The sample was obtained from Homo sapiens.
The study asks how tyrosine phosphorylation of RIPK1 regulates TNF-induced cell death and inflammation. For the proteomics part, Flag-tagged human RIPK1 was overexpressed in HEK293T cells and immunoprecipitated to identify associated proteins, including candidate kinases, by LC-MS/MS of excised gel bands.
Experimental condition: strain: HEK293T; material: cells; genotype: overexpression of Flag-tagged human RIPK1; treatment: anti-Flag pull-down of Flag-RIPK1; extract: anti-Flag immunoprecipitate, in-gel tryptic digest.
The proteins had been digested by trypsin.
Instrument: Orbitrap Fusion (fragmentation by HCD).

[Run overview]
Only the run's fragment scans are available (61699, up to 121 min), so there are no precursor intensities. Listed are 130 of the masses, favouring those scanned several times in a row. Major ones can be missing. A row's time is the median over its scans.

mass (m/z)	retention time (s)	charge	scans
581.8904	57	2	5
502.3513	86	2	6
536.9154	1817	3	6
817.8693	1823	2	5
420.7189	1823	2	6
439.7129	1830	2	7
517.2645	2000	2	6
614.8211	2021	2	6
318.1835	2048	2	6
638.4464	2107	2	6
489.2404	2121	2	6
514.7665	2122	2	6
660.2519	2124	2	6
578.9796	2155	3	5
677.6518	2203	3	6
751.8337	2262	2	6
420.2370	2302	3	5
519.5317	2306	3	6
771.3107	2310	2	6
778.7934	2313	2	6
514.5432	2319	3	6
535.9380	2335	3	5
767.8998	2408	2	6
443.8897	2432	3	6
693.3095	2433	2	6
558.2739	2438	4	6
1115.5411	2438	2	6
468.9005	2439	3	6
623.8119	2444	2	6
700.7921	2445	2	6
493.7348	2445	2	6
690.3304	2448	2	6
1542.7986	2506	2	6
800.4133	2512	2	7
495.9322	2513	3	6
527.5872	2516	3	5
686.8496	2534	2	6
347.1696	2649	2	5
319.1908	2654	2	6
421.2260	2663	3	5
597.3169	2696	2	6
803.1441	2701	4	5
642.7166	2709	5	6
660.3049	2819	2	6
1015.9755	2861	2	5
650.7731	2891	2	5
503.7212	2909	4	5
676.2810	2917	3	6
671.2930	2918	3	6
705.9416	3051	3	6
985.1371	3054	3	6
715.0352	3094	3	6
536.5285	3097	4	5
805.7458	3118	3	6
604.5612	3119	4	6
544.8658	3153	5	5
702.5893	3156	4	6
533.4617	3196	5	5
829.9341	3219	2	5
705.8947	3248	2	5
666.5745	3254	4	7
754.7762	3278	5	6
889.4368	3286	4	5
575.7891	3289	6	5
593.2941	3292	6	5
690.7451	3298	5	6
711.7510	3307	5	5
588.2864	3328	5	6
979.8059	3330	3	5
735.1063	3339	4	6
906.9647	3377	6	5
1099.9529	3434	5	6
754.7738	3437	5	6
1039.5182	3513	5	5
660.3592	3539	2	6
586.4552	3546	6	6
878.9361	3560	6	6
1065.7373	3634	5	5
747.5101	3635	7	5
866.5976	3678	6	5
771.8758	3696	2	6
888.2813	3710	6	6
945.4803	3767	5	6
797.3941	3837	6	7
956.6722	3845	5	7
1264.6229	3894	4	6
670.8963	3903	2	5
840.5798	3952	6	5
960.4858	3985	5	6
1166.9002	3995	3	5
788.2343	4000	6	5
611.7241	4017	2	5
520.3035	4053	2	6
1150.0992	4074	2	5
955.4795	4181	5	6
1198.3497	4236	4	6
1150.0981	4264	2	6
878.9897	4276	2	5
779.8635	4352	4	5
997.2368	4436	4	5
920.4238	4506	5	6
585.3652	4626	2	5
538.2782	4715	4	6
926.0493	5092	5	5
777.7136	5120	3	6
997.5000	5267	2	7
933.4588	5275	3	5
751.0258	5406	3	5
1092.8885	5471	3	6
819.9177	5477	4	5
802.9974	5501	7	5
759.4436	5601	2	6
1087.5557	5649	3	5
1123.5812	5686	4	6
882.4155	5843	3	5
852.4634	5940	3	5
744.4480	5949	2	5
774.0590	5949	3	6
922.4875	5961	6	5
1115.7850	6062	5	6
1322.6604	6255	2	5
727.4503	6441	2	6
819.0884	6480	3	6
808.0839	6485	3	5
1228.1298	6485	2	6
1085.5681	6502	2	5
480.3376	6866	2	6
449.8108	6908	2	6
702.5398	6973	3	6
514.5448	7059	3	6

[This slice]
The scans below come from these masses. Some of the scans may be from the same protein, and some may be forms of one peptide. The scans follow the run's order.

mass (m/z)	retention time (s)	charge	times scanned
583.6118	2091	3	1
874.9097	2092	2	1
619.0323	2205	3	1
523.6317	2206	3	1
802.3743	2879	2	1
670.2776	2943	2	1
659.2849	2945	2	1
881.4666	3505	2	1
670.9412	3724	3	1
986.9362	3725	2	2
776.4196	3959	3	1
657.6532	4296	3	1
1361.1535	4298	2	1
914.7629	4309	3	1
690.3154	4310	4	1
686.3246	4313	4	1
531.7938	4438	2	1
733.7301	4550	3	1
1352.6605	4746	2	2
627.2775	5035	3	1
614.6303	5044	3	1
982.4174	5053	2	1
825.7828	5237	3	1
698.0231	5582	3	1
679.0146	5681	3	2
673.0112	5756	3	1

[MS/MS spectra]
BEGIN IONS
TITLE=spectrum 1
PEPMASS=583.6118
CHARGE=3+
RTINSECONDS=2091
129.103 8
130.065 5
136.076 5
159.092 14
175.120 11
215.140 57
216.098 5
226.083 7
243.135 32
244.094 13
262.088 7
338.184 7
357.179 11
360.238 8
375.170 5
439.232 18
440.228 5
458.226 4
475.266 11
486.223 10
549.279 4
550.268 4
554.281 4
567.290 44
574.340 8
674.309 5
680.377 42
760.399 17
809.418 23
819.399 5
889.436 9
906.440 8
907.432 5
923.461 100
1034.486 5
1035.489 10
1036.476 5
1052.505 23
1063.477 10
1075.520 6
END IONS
Matched peaks: 360.238 -> y_3 +GRK, 475.266 -> y_4 +N[Deamidated], 574.340 -> y_5 +V, 760.399 -> y_7 +GE, 889.436 -> y_8 +E, 1075.520 -> y_9 +W, 262.088 -> b_2 +M[Oxidation]N, 375.170 -> b_3 +I, 129.103 -> y_1-18, 159.092 -> Imm-W
Plausible peptides:
#1 M[Oxidation]NINGQWEGEVN[Deamidated]GRK, probability 90%
Source protein: Crk-like protein (CRKL, P46109)

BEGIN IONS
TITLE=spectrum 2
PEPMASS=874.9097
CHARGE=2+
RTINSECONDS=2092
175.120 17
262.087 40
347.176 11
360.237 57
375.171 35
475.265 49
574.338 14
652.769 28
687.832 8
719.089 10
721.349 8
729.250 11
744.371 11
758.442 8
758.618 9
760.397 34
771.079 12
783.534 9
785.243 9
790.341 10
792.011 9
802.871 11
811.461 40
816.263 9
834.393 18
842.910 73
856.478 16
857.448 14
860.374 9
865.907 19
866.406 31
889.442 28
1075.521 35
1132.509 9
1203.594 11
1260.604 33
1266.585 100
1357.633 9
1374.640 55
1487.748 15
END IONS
The same neutral mass as scan 1, at another charge and at about the same time. Shared peaks include that scan's b_2, b_3, y_3, y_4, y_5, y_7, y_8 and y_9.
Matched peaks: 360.237 -> y_3 +GRK, 475.265 -> y_4 +N[Deamidated], 574.338 -> y_5 +V, 760.397 -> y_7 +GE, 889.442 -> y_8 +E, 1075.521 -> y_9 +W, 1203.594 -> y_10 +Q, 1260.604 -> y_11 +G, 1374.640 -> y_12 +N, 687.832 -> y_12^2, 1487.748 -> y_13 +I, 744.371 -> y_13^2, 262.087 -> b_2 +M[Oxidation]N, 375.171 -> b_3 +I, 860.374 -> b_7, 1357.633 -> y_12-17, 347.176 -> a_3, 842.910 -> p-64^2, 865.907 -> p-18^2, 866.406 -> p-17^2
Plausible peptides:
#1 M[Oxidation]NINGQWEGEVN[Deamidated]GRK, probability 99%
Source protein: Crk-like protein (CRKL, P46109)

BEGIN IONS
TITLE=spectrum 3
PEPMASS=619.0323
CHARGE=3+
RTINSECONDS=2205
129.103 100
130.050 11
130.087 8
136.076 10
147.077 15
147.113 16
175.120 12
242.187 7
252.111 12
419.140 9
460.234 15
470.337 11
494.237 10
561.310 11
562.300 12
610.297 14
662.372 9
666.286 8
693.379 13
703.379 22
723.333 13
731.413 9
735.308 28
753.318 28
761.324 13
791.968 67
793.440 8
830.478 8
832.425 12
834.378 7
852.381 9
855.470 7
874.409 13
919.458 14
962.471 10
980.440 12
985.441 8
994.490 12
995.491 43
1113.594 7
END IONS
Matched peaks: 147.113 -> y_1 +K, 470.337 -> y_4 +PLI, 791.968 -> y_15^2, 693.379 -> b_14^2, 129.103 -> y_1-18, 130.087 -> y_1-17, 242.187 -> y_2-18
Plausible peptides:
#1 GSKPVRPPAPGHGFPLIK, probability 60%
#2 something else, probability 40%
Source protein: MICAL-like protein 1 (MICALL1, Q8N3F8), if the peptide is right

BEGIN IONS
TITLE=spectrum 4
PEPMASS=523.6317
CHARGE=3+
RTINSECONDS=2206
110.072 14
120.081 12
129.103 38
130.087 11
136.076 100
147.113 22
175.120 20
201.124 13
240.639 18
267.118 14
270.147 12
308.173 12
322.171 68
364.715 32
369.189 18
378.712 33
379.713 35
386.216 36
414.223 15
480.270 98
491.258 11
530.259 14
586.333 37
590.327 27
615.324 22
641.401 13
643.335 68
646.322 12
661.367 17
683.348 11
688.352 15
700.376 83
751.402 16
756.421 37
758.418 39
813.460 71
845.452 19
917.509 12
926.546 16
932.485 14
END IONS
Matched peaks: 175.120 -> y_1 +R, 386.216 -> y_3 +PN, 586.333 -> y_5 +SL, 700.376 -> y_6 +N, 813.460 -> y_7 +I, 926.546 -> y_8 +I, 480.270 -> b_4, 240.639 -> b_4^2, 643.335 -> b_5 +Y, 322.171 -> b_5^2, 756.421 -> b_6 +I, 378.712 -> b_6^2, 369.189 -> y_3-17, 683.348 -> y_6-17, 201.124 -> SL internal, 110.072 -> Imm-H, 136.076 -> Imm-Y
Plausible peptides:
#1 RVSHYIINSLPNR, probability 99%
Source protein: Crk-like protein (CRKL, P46109)

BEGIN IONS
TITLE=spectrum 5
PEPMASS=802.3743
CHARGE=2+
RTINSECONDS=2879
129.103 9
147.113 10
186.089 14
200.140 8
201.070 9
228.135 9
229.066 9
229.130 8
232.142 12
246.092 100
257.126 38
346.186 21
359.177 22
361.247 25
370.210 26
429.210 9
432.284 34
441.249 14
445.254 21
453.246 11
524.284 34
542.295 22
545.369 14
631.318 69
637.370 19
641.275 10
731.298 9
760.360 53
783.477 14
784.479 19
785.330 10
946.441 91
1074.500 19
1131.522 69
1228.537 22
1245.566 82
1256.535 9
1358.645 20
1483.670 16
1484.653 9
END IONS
Matched peaks: 232.142 -> y_2 +GR, 346.186 -> y_3 +N, 445.254 -> y_4 +V, 631.318 -> y_6 +GE, 760.360 -> y_7 +E, 946.441 -> y_8 +W, 1074.500 -> y_9 +Q, 1131.522 -> y_10 +G, 1245.566 -> y_11 +N, 1358.645 -> y_12 +I, 246.092 -> b_2 +MN, 359.177 -> b_3 +I, 1228.537 -> y_11-17, 229.066 -> b_2-17, 641.275 -> b_6-17, 186.089 -> GQ internal, 200.140 -> NI-28 internal, 228.135 -> NI internal
Plausible peptides:
#1 MNINGQWEGEVNGR, probability 99%
Source protein: Crk-like protein (CRKL, P46109)

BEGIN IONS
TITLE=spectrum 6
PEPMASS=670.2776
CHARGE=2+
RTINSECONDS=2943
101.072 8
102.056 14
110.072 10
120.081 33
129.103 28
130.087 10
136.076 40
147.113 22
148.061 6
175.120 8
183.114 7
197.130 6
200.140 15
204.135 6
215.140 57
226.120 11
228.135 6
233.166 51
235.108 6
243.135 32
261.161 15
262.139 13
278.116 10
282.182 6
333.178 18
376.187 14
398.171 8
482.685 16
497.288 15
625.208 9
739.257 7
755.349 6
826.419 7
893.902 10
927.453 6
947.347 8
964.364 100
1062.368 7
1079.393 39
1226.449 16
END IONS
Matched peaks: 148.061 -> y_1 +E, 625.208 -> y_5, 739.257 -> y_6 +N, 964.364 -> y_8 +PQ, 1079.393 -> y_9 +D, 1226.449 -> y_10 +F, 261.161 -> b_2 +IF, 376.187 -> b_3 +D, 947.347 -> y_8-17, 1062.368 -> y_9-17, 233.166 -> a_2, 226.120 -> PQ internal, 101.072 -> Imm-Q, 102.056 -> Imm-E, 120.081 -> Imm-F
Plausible peptides:
#1 IFDPQNPDENE + a sodium ion in place of a proton (+21.982 Da) (site open), probability 90%
Source protein: Crk-like protein (CRKL, P46109)

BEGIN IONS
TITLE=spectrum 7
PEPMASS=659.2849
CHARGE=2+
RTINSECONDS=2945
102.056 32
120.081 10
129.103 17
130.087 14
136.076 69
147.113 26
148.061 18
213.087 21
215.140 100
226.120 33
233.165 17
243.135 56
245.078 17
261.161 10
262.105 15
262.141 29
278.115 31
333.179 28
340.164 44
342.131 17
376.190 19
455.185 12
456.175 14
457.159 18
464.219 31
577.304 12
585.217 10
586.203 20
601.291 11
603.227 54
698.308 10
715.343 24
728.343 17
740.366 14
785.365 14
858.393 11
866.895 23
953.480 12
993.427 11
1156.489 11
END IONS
Against scan 6, the neutral mass is about 21.99 Da lighter. Shared peaks include that scan's b_2, b_3 and y_1. Moved by the same mass: that scan's y_5 to 603.227.
Matched peaks: 148.061 -> y_1 +E, 262.105 -> y_2 +N, 603.227 -> y_5 +PDE, 261.161 -> b_2 +IF, 376.190 -> b_3 +D, 715.343 -> b_6 +PQN, 245.078 -> y_2-17, 585.217 -> y_5-18, 586.203 -> y_5-17, 233.165 -> a_2, 340.164 -> PQN internal, 342.131 -> PDE internal, 456.175 -> NPDE internal, 102.056 -> Imm-E, 120.081 -> Imm-F
Plausible peptides:
#1 IFDPQNPDENE, probability 99%
Source protein: Crk-like protein (CRKL, P46109)
Looks chimeric with: LEYNYNSHNVYIMADK (3+, m/z 658.64): 147.113 -> y_1, 243.135 -> b_2, 262.141 -> y_2, 333.179 -> y_3, 464.219 -> y_4, 577.304 -> y_5, 740.366 -> y_6, 953.480 -> y_8

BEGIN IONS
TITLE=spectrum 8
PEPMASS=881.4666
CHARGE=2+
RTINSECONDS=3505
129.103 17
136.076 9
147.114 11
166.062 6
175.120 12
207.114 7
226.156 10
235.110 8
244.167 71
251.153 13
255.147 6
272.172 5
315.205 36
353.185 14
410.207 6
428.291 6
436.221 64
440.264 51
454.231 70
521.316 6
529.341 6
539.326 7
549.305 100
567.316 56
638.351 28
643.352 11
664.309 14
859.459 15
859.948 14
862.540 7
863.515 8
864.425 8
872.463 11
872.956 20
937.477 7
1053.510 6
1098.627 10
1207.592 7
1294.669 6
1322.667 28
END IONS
Matched peaks: 175.120 -> y_1 +R, 272.172 -> y_2 +P, 440.264 -> y_4 +PA, 1098.627 -> y_10, 251.153 -> b_2 +IH, 664.309 -> b_5 +YLD[Cation:Na], 1322.667 -> b_11, 255.147 -> y_2-17, 1294.669 -> a_11, 872.463 -> p-18^2, 872.956 -> p-17^2, 136.076 -> Imm-Y
Plausible peptides:
#1 IHYLDTTTLIEPAPR with a sodium ion in place of a proton (+21.982 Da) (unlocalised), probability 40%
#2 something else, probability 60%
Source protein: Crk-like protein (CRKL, P46109), if the peptide is right

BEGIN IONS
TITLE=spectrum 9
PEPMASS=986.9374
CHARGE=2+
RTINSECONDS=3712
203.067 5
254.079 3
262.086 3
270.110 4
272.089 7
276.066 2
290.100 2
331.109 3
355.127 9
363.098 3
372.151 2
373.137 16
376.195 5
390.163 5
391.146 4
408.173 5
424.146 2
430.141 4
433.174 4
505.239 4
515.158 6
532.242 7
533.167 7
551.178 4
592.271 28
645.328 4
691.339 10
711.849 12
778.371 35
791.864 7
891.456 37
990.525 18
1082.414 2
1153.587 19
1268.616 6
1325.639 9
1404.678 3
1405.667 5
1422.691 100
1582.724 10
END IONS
Matched peaks: 376.195 -> y_3 +NSR, 505.239 -> y_4 +E, 592.271 -> y_5 +S, 691.339 -> y_6 +V, 778.371 -> y_7 +S, 891.456 -> y_8 +L, 990.525 -> y_9 +V, 1153.587 -> y_10 +Y, 1268.616 -> y_11 +D, 1325.639 -> y_12 +G, 1422.691 -> y_13 +P, 711.849 -> y_13^2, 1582.724 -> y_14 +C[Carbamidomethyl], 791.864 -> y_14^2, 203.067 -> b_2 +DS, 290.100 -> b_3 +S, 391.146 -> b_4 +T, 551.178 -> b_5 +C[Carbamidomethyl], 1082.414 -> b_10, 1404.678 -> y_13-18, 1405.667 -> y_13-17, 272.089 -> b_3-18, 373.137 -> b_4-18, 533.167 -> b_5-18, 262.086 -> TC[Carbamidomethyl] internal, 270.110 -> PGD internal, 430.141 -> C[Carbamidomethyl]PGD internal, 433.174 -> PGDY internal, 532.242 -> PGDYV internal, 645.328 -> PGDYVL internal
Plausible peptides:
#1 DSSTC[Carbamidomethyl]PGDYVLSVSENSR, probability 99%
Source protein: Crk-like protein (CRKL, P46109)

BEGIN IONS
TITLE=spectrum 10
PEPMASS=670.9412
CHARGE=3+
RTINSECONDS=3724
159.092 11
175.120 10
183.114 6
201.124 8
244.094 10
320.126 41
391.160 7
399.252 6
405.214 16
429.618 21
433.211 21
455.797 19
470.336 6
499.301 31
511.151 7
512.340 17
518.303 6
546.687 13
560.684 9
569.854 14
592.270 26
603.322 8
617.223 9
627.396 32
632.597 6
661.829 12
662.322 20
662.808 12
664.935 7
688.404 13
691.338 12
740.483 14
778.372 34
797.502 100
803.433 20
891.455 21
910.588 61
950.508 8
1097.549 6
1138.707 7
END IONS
Matched peaks: 175.120 -> y_1 +R, 592.270 -> y_5, 691.338 -> y_6 +V, 778.372 -> y_7 +S, 891.455 -> y_8 +L, 632.597 -> y_17^3, 664.935 -> p-18^3
Plausible peptides:
#1 DSSTC[Carbamidomethyl]PGDYVLSVSENSR, carrying a calcium ion in place of two protons (+37.947 Da) at an undetermined site, probability 40%
#2 something else, probability 60%
Source protein: Crk-like protein (CRKL, P46109), if the peptide is right

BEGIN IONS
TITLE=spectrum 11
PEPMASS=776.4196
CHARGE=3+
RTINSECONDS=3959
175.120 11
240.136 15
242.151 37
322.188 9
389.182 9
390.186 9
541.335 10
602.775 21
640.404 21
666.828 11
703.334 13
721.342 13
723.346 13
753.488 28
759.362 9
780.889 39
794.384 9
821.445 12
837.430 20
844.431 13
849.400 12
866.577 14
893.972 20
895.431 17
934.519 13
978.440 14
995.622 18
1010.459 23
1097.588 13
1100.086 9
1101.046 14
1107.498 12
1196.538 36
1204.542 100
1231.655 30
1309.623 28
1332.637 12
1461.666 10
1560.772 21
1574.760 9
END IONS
Matched peaks: 175.120 -> y_1 +R, 721.342 -> y_5, 849.400 -> y_6 +Q, 978.440 -> y_7 +E, 1107.498 -> y_8 +E, 1204.542 -> y_9 +P, 602.775 -> y_9^2, 1332.637 -> y_10 +K, 666.828 -> y_10^2, 1461.666 -> y_11 +E, 1574.760 -> y_12 +I, 844.431 -> y_13^2 +I, 893.972 -> y_14^2 +V, 1100.086 -> y_18^2, 541.335 -> b_5, 640.404 -> b_6 +V, 753.488 -> b_7 +I, 866.577 -> b_8 +I, 995.622 -> b_9 +E, 703.334 -> y_5-18
Plausible peptides:
#1 KGEILVIIEKPEEQWW[Oxidation]SAR, probability 35%
#2 KGEILVIIEKPEEQW[Oxidation]WSAR, probability 35%
#3 something else, probability 30%
Source protein: Crk-like protein (CRKL, P46109), if the peptide is right

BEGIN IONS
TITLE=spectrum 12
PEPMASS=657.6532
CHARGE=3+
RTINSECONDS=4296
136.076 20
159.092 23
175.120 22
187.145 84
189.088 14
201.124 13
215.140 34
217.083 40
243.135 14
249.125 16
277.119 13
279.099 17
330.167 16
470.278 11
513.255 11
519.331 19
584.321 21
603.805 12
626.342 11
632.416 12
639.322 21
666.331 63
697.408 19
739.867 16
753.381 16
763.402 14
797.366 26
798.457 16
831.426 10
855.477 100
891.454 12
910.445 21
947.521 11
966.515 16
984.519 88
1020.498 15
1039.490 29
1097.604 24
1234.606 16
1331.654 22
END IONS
Matched peaks: 519.331 -> y_4, 632.416 -> y_5 +L, 947.521 -> y_8 +AED, 1234.606 -> y_11 +GN[Deamidated]D, 1331.654 -> y_12 +P, 666.331 -> y_12^2, 739.867 -> y_13^2 +F, 215.140 -> b_2 +TL, 187.145 -> a_2, 136.076 -> Imm-Y
Plausible peptides:
#1 TLYDFPGN[Deamidated]DAEDLPFKK, probability 95%
Source protein: Crk-like protein (CRKL, P46109)

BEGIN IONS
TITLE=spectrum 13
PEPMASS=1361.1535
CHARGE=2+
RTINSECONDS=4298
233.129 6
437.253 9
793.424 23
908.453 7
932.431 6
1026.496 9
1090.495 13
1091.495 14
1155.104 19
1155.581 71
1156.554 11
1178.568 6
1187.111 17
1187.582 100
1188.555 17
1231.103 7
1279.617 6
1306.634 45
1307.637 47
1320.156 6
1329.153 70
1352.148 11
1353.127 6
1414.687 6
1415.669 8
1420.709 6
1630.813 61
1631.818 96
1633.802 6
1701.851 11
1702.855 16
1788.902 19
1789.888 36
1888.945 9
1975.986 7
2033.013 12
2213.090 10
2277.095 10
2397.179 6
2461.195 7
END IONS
Matched peaks: 437.253 -> y_3 +YVR, 793.424 -> y_6 +NLE, 908.453 -> y_7 +D, 1306.634 -> y_11, 1631.818 -> y_14 +PN[Deamidated]L, 1702.855 -> y_15 +A, 1789.888 -> y_16 +S, 1888.945 -> y_17 +V, 1975.986 -> y_18 +S, 2033.013 -> y_19 +G, 2277.095 -> y_21 +PM[Oxidation], 1187.582 -> y_22^2 +P, 2461.195 -> y_23 +S, 1231.103 -> y_23^2, 1279.617 -> y_24^2 +P, 932.431 -> b_9, 1090.495 -> b_11 +SA, 1415.669 -> b_14 +PN[Deamidated]L, 1091.495 -> y_9-17, 2213.090 -> y_21-64, 1155.581 -> y_22-64^2, 1178.568 -> y_22-18^2, 2397.179 -> y_23-64, 1026.496 -> b_11-64, 233.129 -> a_2, 1329.153 -> p-64^2, 1352.148 -> p-18^2, 1307.637 -> y_11 13C
Plausible peptides:
#1 YPSPPM[Oxidation]GSVSAPN[Deamidated]LPTAEDNLEYVR, probability 30%
#2 something else, probability 70%
Source protein: Crk-like protein (CRKL, P46109), if the peptide is right

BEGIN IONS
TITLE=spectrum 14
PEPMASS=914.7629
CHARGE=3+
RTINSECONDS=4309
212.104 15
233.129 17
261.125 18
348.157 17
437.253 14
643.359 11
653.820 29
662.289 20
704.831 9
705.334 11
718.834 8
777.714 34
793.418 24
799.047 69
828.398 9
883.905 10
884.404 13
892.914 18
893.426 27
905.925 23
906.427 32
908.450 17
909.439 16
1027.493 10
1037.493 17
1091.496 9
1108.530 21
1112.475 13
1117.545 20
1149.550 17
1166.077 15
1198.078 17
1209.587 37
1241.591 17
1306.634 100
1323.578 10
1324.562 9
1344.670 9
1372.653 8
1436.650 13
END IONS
Matched peaks: no assignments
Plausible peptides: unknown

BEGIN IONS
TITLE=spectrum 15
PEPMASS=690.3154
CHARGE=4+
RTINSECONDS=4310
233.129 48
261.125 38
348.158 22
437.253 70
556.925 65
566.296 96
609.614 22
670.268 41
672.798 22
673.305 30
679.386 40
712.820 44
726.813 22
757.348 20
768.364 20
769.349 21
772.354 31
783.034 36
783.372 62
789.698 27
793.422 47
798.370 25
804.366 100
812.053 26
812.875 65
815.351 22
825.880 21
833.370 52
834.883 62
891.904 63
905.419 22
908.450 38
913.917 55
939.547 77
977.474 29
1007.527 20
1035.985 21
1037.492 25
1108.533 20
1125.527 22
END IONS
Matched peaks: no assignments
Plausible peptides: no confident match

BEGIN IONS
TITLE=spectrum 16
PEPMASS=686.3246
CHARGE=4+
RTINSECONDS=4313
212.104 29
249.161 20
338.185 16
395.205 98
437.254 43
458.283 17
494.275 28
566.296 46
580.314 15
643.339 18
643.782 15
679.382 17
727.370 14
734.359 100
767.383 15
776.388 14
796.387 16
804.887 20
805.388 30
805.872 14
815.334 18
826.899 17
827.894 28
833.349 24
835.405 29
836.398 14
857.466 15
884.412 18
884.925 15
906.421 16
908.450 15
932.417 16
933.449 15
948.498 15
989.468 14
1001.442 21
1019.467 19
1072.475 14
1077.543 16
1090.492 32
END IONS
Matched peaks: 437.254 -> y_3 +YVR, 566.296 -> y_4 +E, 679.382 -> y_5 +L, 908.450 -> y_7 +DN, 826.899 -> y_14^2, 833.349 -> b_8, 932.417 -> b_9 +V, 1019.467 -> b_10 +S, 1090.492 -> b_11 +A, 776.388 -> y_6-17, 815.334 -> b_8-18, 1001.442 -> b_10-18, 1072.475 -> b_11-18
Plausible peptides:
#1 YPSPPM[Oxidation]GSVSAPNLPTAEDNLEYVR and a sodium ion in place of a proton (+21.982 Da), position not fixed by the fragments, probability 35%
#2 something else, probability 65%
Source protein: Crk-like protein (CRKL, P46109), if the peptide is right

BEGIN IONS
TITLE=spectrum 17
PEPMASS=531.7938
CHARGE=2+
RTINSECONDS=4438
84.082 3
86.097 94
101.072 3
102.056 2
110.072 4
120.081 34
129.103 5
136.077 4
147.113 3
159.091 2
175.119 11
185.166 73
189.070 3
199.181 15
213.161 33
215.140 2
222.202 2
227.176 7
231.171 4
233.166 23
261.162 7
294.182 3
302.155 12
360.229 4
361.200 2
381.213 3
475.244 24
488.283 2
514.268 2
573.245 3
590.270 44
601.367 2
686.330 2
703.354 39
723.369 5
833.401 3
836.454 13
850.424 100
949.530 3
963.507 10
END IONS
Matched peaks: 175.119 -> y_1 +R, 361.200 -> y_2 +W, 475.244 -> y_3 +N, 590.270 -> y_4 +D, 703.354 -> y_5 +I, 850.424 -> y_6 +F, 963.507 -> y_7 +L, 213.161 -> b_2 +VL, 360.229 -> b_3 +F, 573.245 -> y_4-17, 686.330 -> y_5-17, 833.401 -> y_6-17, 185.166 -> a_2, 233.166 -> LF-28 internal, 261.162 -> LF internal, 86.097 -> Imm-L/I, 120.081 -> Imm-F, 159.091 -> Imm-W
Plausible peptides:
#1 VLFIDNWR, probability 99%
Source protein: Trimethyllysine dioxygenase, mitochondrial (TMLHE, Q9NVH6)

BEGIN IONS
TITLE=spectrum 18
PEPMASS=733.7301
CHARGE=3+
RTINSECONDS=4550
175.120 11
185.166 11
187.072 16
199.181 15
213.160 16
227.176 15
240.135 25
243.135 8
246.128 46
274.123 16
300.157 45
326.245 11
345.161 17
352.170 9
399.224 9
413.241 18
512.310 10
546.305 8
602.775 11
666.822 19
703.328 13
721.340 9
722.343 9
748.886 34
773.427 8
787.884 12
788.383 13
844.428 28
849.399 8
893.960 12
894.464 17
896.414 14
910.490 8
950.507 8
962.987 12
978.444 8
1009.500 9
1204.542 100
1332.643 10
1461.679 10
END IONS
Matched peaks: 175.120 -> y_1 +R, 721.340 -> y_5, 849.399 -> y_6 +Q, 978.444 -> y_7 +E, 1204.542 -> y_9 +PE, 602.775 -> y_9^2, 1332.643 -> y_10 +K, 666.822 -> y_10^2, 1461.679 -> y_11 +E, 787.884 -> y_12^2 +I, 844.428 -> y_13^2 +I, 893.960 -> y_14^2 +V, 950.507 -> y_15^2 +L, 187.072 -> b_2 +GE, 300.157 -> b_3 +I, 413.241 -> b_4 +L, 512.310 -> b_5 +V, 703.328 -> y_5-18, 352.170 -> y_5-18^2, 722.343 -> y_11-18^2, 185.166 -> LV-28 internal, 199.181 -> IL-28 internal, 213.160 -> LV internal, 227.176 -> IL internal, 243.135 -> EI internal, 326.245 -> ILV internal, 788.383 -> y_12^2 13C, 894.464 -> y_14^2 13C
Plausible peptides:
#1 GEILVIIEKPEEQW[Oxidation]WSAR, probability 20%
#2 GEILVIIEKPEEQWW[Oxidation]SAR, probability 20%
#3 something else, probability 60%
Source protein: Crk-like protein (CRKL, P46109), if the peptide is right

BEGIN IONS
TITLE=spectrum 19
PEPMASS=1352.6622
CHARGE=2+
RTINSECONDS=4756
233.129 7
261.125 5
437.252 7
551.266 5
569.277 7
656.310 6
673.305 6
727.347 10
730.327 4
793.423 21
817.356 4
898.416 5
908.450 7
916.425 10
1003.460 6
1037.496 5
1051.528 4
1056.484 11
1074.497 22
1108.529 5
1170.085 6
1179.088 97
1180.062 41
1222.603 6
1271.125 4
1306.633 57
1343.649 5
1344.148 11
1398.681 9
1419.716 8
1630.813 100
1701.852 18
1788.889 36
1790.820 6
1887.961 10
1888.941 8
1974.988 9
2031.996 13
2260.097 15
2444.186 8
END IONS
Matched peaks: 437.252 -> y_3 +YVR, 793.423 -> y_6 +NLE, 908.450 -> y_7 +D, 1037.496 -> y_8 +E, 1108.529 -> y_9 +A, 1306.633 -> y_11 +PT, 1419.716 -> y_12 +L, 1630.813 -> y_14 +PN, 1701.852 -> y_15 +A, 1788.889 -> y_16 +S, 1887.961 -> y_17 +V, 1974.988 -> y_18 +S, 2031.996 -> y_19 +G, 2260.097 -> y_21 +PM, 1179.088 -> y_22^2 +P, 2444.186 -> y_23 +S, 1222.603 -> y_23^2, 1271.125 -> y_24^2 +P, 261.125 -> b_2 +YP, 673.305 -> b_6, 730.327 -> b_7 +G, 817.356 -> b_8 +S, 916.425 -> b_9 +V, 1003.460 -> b_10 +S, 1074.497 -> b_11 +A, 1398.681 -> b_14 +PNL, 1170.085 -> y_22-18^2, 898.416 -> b_9-18, 1056.484 -> b_11-18, 233.129 -> a_2, 1343.649 -> p-18^2, 1344.148 -> p-17^2, 569.277 -> PPMGSV internal
Plausible peptides:
#1 YPSPPMGSVSAPNLPTAEDNLEYVR, probability 99%
Source protein: Crk-like protein (CRKL, P46109)

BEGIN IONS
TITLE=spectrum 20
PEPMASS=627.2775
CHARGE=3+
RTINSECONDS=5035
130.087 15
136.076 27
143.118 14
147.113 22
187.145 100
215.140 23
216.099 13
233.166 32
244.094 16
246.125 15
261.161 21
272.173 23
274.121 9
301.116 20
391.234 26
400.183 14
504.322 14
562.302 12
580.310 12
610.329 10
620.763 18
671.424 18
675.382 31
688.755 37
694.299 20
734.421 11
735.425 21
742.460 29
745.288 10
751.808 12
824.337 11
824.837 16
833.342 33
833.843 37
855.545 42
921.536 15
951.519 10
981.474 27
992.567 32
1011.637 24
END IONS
Matched peaks: 147.113 -> y_1 +K, 391.234 -> y_3 +PF, 504.322 -> y_4 +L, 620.763 -> y_11^2, 694.299 -> y_12^2 +F, 751.808 -> y_13^2 +D, 833.342 -> y_14^2 +Y, 215.140 -> b_2 +TL, 130.087 -> y_1-17, 824.337 -> y_14-18^2, 824.837 -> y_14-17^2, 187.145 -> a_2, 136.076 -> Imm-Y, 833.843 -> y_14^2 13C
Plausible peptides:
#1 TLYDFPGNDAEDLPFK and a calcium ion in place of two protons (+37.947 Da), position not fixed by the fragments, probability 40%
#2 something else, probability 60%
Source protein: Crk-like protein (CRKL, P46109), if the peptide is right

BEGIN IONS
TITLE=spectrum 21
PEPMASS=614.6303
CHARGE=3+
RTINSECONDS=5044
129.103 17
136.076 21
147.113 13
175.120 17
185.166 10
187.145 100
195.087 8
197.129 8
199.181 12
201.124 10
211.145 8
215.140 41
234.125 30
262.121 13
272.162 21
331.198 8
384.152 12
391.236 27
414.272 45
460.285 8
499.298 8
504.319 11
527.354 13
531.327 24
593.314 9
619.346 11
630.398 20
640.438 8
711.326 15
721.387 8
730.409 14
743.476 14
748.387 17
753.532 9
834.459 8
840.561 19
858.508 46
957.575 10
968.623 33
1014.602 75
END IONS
Matched peaks: 147.113 -> y_1 +K, 391.236 -> y_3 +PF, 504.319 -> y_4 +L, 619.346 -> y_5 +D, 748.387 -> y_6 +E, 215.140 -> b_2 +TL, 129.103 -> y_1-18, 197.129 -> b_2-18, 187.145 -> a_2, 384.152 -> PGND internal, 136.076 -> Imm-Y
Plausible peptides:
#1 TLYDFPGNDAEDLPFK, probability 90%
Source protein: Crk-like protein (CRKL, P46109)

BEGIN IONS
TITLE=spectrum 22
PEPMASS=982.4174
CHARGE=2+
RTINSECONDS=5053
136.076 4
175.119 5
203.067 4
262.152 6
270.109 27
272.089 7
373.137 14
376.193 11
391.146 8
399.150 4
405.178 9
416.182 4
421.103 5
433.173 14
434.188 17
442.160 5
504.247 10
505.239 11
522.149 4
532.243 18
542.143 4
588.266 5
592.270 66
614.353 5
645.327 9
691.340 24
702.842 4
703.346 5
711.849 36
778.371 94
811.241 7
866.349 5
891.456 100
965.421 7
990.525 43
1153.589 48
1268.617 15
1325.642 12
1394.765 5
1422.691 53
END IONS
Against scan 9, the neutral mass is about 9.04 Da lighter. Recurring here: that scan's y_7, y_8, y_9, y_10, y_11, y_12, y_13 and y_13^2. Shifted by that mass: that scan's b_5 to 542.143.
Matched peaks: 175.119 -> y_1 +R, 262.152 -> y_2 +S, 376.193 -> y_3 +N, 505.239 -> y_4 +E, 592.270 -> y_5 +S, 691.340 -> y_6 +V, 778.371 -> y_7 +S, 891.456 -> y_8 +L, 990.525 -> y_9 +V, 1153.589 -> y_10 +Y, 1268.617 -> y_11 +D, 1325.642 -> y_12 +G, 1422.691 -> y_13 +P, 711.849 -> y_13^2, 203.067 -> b_2 +DS, 391.146 -> b_4 +ST, 542.143 -> b_5 +C[Trioxidation], 811.241 -> b_8 +PGD, 702.842 -> y_13-18^2, 272.089 -> b_3-18, 373.137 -> b_4-18, 270.109 -> PGD internal, 421.103 -> C[Trioxidation]PGD internal, 433.173 -> PGDY internal, 532.243 -> PGDYV internal, 645.327 -> PGDYVL internal, 136.076 -> Imm-Y, 703.346 -> y_13-18^2 13C
Plausible peptides:
#1 DSSTC[Trioxidation]PGDYVLSVSENSR, probability 90%
Source protein: Crk-like protein (CRKL, P46109)

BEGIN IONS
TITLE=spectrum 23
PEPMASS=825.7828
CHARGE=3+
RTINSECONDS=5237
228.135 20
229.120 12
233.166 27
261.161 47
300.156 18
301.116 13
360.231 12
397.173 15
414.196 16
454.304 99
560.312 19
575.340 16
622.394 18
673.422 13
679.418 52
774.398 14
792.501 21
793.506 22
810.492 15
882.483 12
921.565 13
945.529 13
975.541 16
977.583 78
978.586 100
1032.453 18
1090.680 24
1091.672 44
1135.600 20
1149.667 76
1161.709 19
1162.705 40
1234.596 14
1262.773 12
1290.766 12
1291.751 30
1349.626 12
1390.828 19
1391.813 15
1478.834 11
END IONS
Matched peaks: 673.422 -> y_7, 810.492 -> y_8 +H, 1149.667 -> y_11 +PEL, 575.340 -> y_11^2, 1391.813 -> y_13 +EL, 1478.834 -> y_14 +S, 882.483 -> y_17^2 +GDL, 228.135 -> b_2 +IN, 414.196 -> b_4 +EG, 397.173 -> b_4-17
Plausible peptides:
#1 INEGIGQGDLSELPELHALTAGLK, probability 90%
Source protein: Peroxisomal acyl-coenzyme A oxidase 1 (ACOX1, Q15067)
Looks chimeric with: LFVEALGQIGPAPPLK (2+, m/z 825.49): 261.161 -> b_2, 360.231 -> b_3, 454.304 -> y_4, 560.312 -> b_5, 622.394 -> y_6, 679.418 -> y_7, 792.501 -> y_8, 977.583 -> y_10, 1161.709 -> y_12

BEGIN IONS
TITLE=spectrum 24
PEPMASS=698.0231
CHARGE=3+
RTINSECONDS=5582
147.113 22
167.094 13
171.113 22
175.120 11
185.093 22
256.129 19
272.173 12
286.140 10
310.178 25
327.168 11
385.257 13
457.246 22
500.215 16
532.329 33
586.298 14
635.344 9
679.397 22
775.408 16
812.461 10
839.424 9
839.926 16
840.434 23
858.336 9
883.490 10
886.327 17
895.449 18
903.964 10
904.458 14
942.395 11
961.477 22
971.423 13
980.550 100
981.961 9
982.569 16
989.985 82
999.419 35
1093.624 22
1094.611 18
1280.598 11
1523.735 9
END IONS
Matched peaks: 147.113 -> y_1 +K, 310.178 -> y_2 +Y, 457.246 -> y_3 +F, 586.298 -> y_4 +E, 812.461 -> y_6 +LL, 883.490 -> y_7 +A, 980.550 -> y_8 +P, 1093.624 -> y_9 +L, 775.408 -> y_12^2 +FDH[Carbamidomethyl], 839.926 -> y_13^2 +E, 903.964 -> y_14^2 +Q, 961.477 -> y_15^2 +D, 989.985 -> y_16^2 +G, 171.113 -> b_2 +IG, 286.140 -> b_3 +D, 999.419 -> b_8, 500.215 -> b_8^2, 1280.598 -> b_11 +LPA, 635.344 -> y_10-18^2, 895.449 -> y_14-17^2, 971.423 -> a_8, 840.434 -> y_13^2 13C, 904.458 -> y_14^2 13C
Plausible peptides:
#1 IGDQEFDH[Carbamidomethyl]LPALLEFYK, probability 65%
#2 IGDQEFD[Carbamidomethyl]HLPALLEFYK, probability 5%
#3 something else, probability 30%
Source protein: Crk-like protein (CRKL, P46109), if the peptide is right

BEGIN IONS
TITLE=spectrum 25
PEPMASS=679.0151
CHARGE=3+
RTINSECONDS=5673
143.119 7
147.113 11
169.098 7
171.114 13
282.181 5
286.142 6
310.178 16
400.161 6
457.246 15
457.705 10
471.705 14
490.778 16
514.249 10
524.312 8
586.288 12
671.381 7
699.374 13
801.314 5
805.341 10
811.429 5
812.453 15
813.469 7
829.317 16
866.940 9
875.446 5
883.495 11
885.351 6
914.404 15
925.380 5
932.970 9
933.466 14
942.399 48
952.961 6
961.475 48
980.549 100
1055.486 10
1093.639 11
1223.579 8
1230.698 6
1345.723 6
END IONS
Matched peaks: 147.113 -> y_1 +K, 310.178 -> y_2 +Y, 457.246 -> y_3 +F, 586.288 -> y_4 +E, 699.374 -> y_5 +L, 812.453 -> y_6 +L, 883.495 -> y_7 +A, 980.549 -> y_8 +P, 490.778 -> y_8^2, 1093.639 -> y_9 +L, 1230.698 -> y_10 +H, 1345.723 -> y_11 +D, 811.429 -> y_13^2 +EF, 875.446 -> y_14^2 +Q, 932.970 -> y_15^2 +D, 961.475 -> y_16^2 +G, 171.114 -> b_2 +IG, 286.142 -> b_3 +D, 805.341 -> b_7, 942.399 -> b_8 +H, 471.705 -> b_8^2, 1055.486 -> b_9 +L, 1223.579 -> b_11 +PA, 866.940 -> y_14-17^2, 952.961 -> y_16-17^2, 925.380 -> b_8-17, 143.119 -> a_2, 914.404 -> a_8, 169.098 -> PA internal, 282.181 -> LPA internal, 400.161 -> FDH internal, 524.312 -> PALLE internal, 671.381 -> PALLEF internal, 933.466 -> y_15^2 13C
Plausible peptides:
#1 IGDQEFDHLPALLEFYK, probability 99%
Source protein: Crk-like protein (CRKL, P46109)

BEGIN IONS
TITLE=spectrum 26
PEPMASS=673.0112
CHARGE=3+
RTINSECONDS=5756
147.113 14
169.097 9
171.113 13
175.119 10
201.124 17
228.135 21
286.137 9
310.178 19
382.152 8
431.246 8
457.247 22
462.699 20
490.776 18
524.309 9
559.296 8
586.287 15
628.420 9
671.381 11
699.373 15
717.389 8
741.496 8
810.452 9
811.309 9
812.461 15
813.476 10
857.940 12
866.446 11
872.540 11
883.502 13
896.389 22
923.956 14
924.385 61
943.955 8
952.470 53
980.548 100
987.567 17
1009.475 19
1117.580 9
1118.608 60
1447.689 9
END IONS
Compared with scan 25, this peptide measures about 18.01 Da lighter. The peaks in common include that scan's y_2, y_3, y_4, y_5, y_6, y_7, y_8 and y_8^2. Moved by the same mass, divided by the ion's charge: scan 25's b_8 to 924.385, b_8^2 to 462.699, y_14^2 to 866.446, y_15^2 to 923.956, y_16^2 to 952.470.
Matched peaks: 147.113 -> y_1 +K, 310.178 -> y_2 +Y, 457.247 -> y_3 +F, 586.287 -> y_4 +E, 699.373 -> y_5 +L, 812.461 -> y_6 +L, 883.502 -> y_7 +A, 980.548 -> y_8 +P, 490.776 -> y_8^2, 866.446 -> y_14^2, 923.956 -> y_15^2 +D, 952.470 -> y_16^2 +G, 171.113 -> b_2 +IG, 286.137 -> b_3 +D, 924.385 -> b_8, 462.699 -> b_8^2, 857.940 -> y_14-17^2, 943.955 -> y_16-17^2, 896.389 -> a_8, 169.097 -> PA internal, 382.152 -> FD[Dehydrated]H internal, 524.309 -> PALLE internal, 671.381 -> PALLEF internal
Plausible peptides:
#1 IGDQEFD[Dehydrated]HLPALLEFYK, probability 55%
#2 IGDQE[Dehydrated]FDHLPALLEFYK, probability 30%
#3 something else, probability 15%
Source protein: Crk-like protein (CRKL, P46109)

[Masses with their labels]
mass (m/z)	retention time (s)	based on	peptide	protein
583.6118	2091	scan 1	M[Oxidation]NINGQWEGEVN[Deamidated]GRK	CRKL
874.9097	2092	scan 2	M[Oxidation]NINGQWEGEVN[Deamidated]GRK	CRKL
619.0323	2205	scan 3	GSKPVRPPAPGHGFPLIK (uncertain)	MICALL1, if the peptide is right
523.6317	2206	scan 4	RVSHYIINSLPNR	CRKL
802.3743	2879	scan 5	MNINGQWEGEVNGR	CRKL
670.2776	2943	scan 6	IFDPQNPDENE, carrying a sodium ion in place of a proton (+21.982 Da) at an undetermined site	CRKL
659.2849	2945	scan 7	IFDPQNPDENE	CRKL
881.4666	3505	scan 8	IHYLDTTTLIEPAPR plus a sodium ion in place of a proton (+21.982 Da), site not determined (only a guess)	CRKL, if the peptide is right
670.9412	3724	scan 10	DSSTC[Carbamidomethyl]PGDYVLSVSENSR with a calcium ion in place of two protons (+37.947 Da) (unlocalised) (only a guess)	CRKL, if the peptide is right
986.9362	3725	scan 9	DSSTC[Carbamidomethyl]PGDYVLSVSENSR	CRKL
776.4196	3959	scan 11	KGEILVIIEKPEEQWW[Oxidation]SAR (only a guess)	CRKL, if the peptide is right
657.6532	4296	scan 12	TLYDFPGN[Deamidated]DAEDLPFKK	CRKL
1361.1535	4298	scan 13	YPSPPM[Oxidation]GSVSAPN[Deamidated]LPTAEDNLEYVR (only a guess)	CRKL, if the peptide is right
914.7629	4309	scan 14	not assigned	-
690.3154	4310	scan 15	not assigned	-
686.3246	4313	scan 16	YPSPPM[Oxidation]GSVSAPNLPTAEDNLEYVR with a sodium ion in place of a proton (+21.982 Da) (unlocalised) (only a guess)	CRKL, if the peptide is right
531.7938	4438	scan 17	VLFIDNWR	TMLHE
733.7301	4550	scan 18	GEILVIIEKPEEQW[Oxidation]WSAR (only a guess)	CRKL, if the peptide is right
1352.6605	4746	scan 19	YPSPPMGSVSAPNLPTAEDNLEYVR	CRKL
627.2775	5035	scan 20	TLYDFPGNDAEDLPFK, carrying a calcium ion in place of two protons (+37.947 Da) at an undetermined site (only a guess)	CRKL, if the peptide is right
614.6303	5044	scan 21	TLYDFPGNDAEDLPFK	CRKL
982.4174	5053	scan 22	DSSTC[Trioxidation]PGDYVLSVSENSR	CRKL
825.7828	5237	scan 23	INEGIGQGDLSELPELHALTAGLK	ACOX1
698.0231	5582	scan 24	IGDQEFDH[Carbamidomethyl]LPALLEFYK (uncertain)	CRKL, if the peptide is right
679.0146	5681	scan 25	IGDQEFDHLPALLEFYK	CRKL
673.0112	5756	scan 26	IGDQEFD[Dehydrated]HLPALLEFYK (site uncertain)	CRKL

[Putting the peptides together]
- Scans 1, 2, 4, 5, 6, 7, 9, 12, 19, 21, 22, 25 and 26: 9 peptides of Crk-like protein (CRKL, P46109). These scans cover residues 40-69, 73-89, 105-146, 269-283 and 293-303 of its 303 residues. Scans 8, 10, 11, 13, 16, 18, 20 and 24 may belong here too.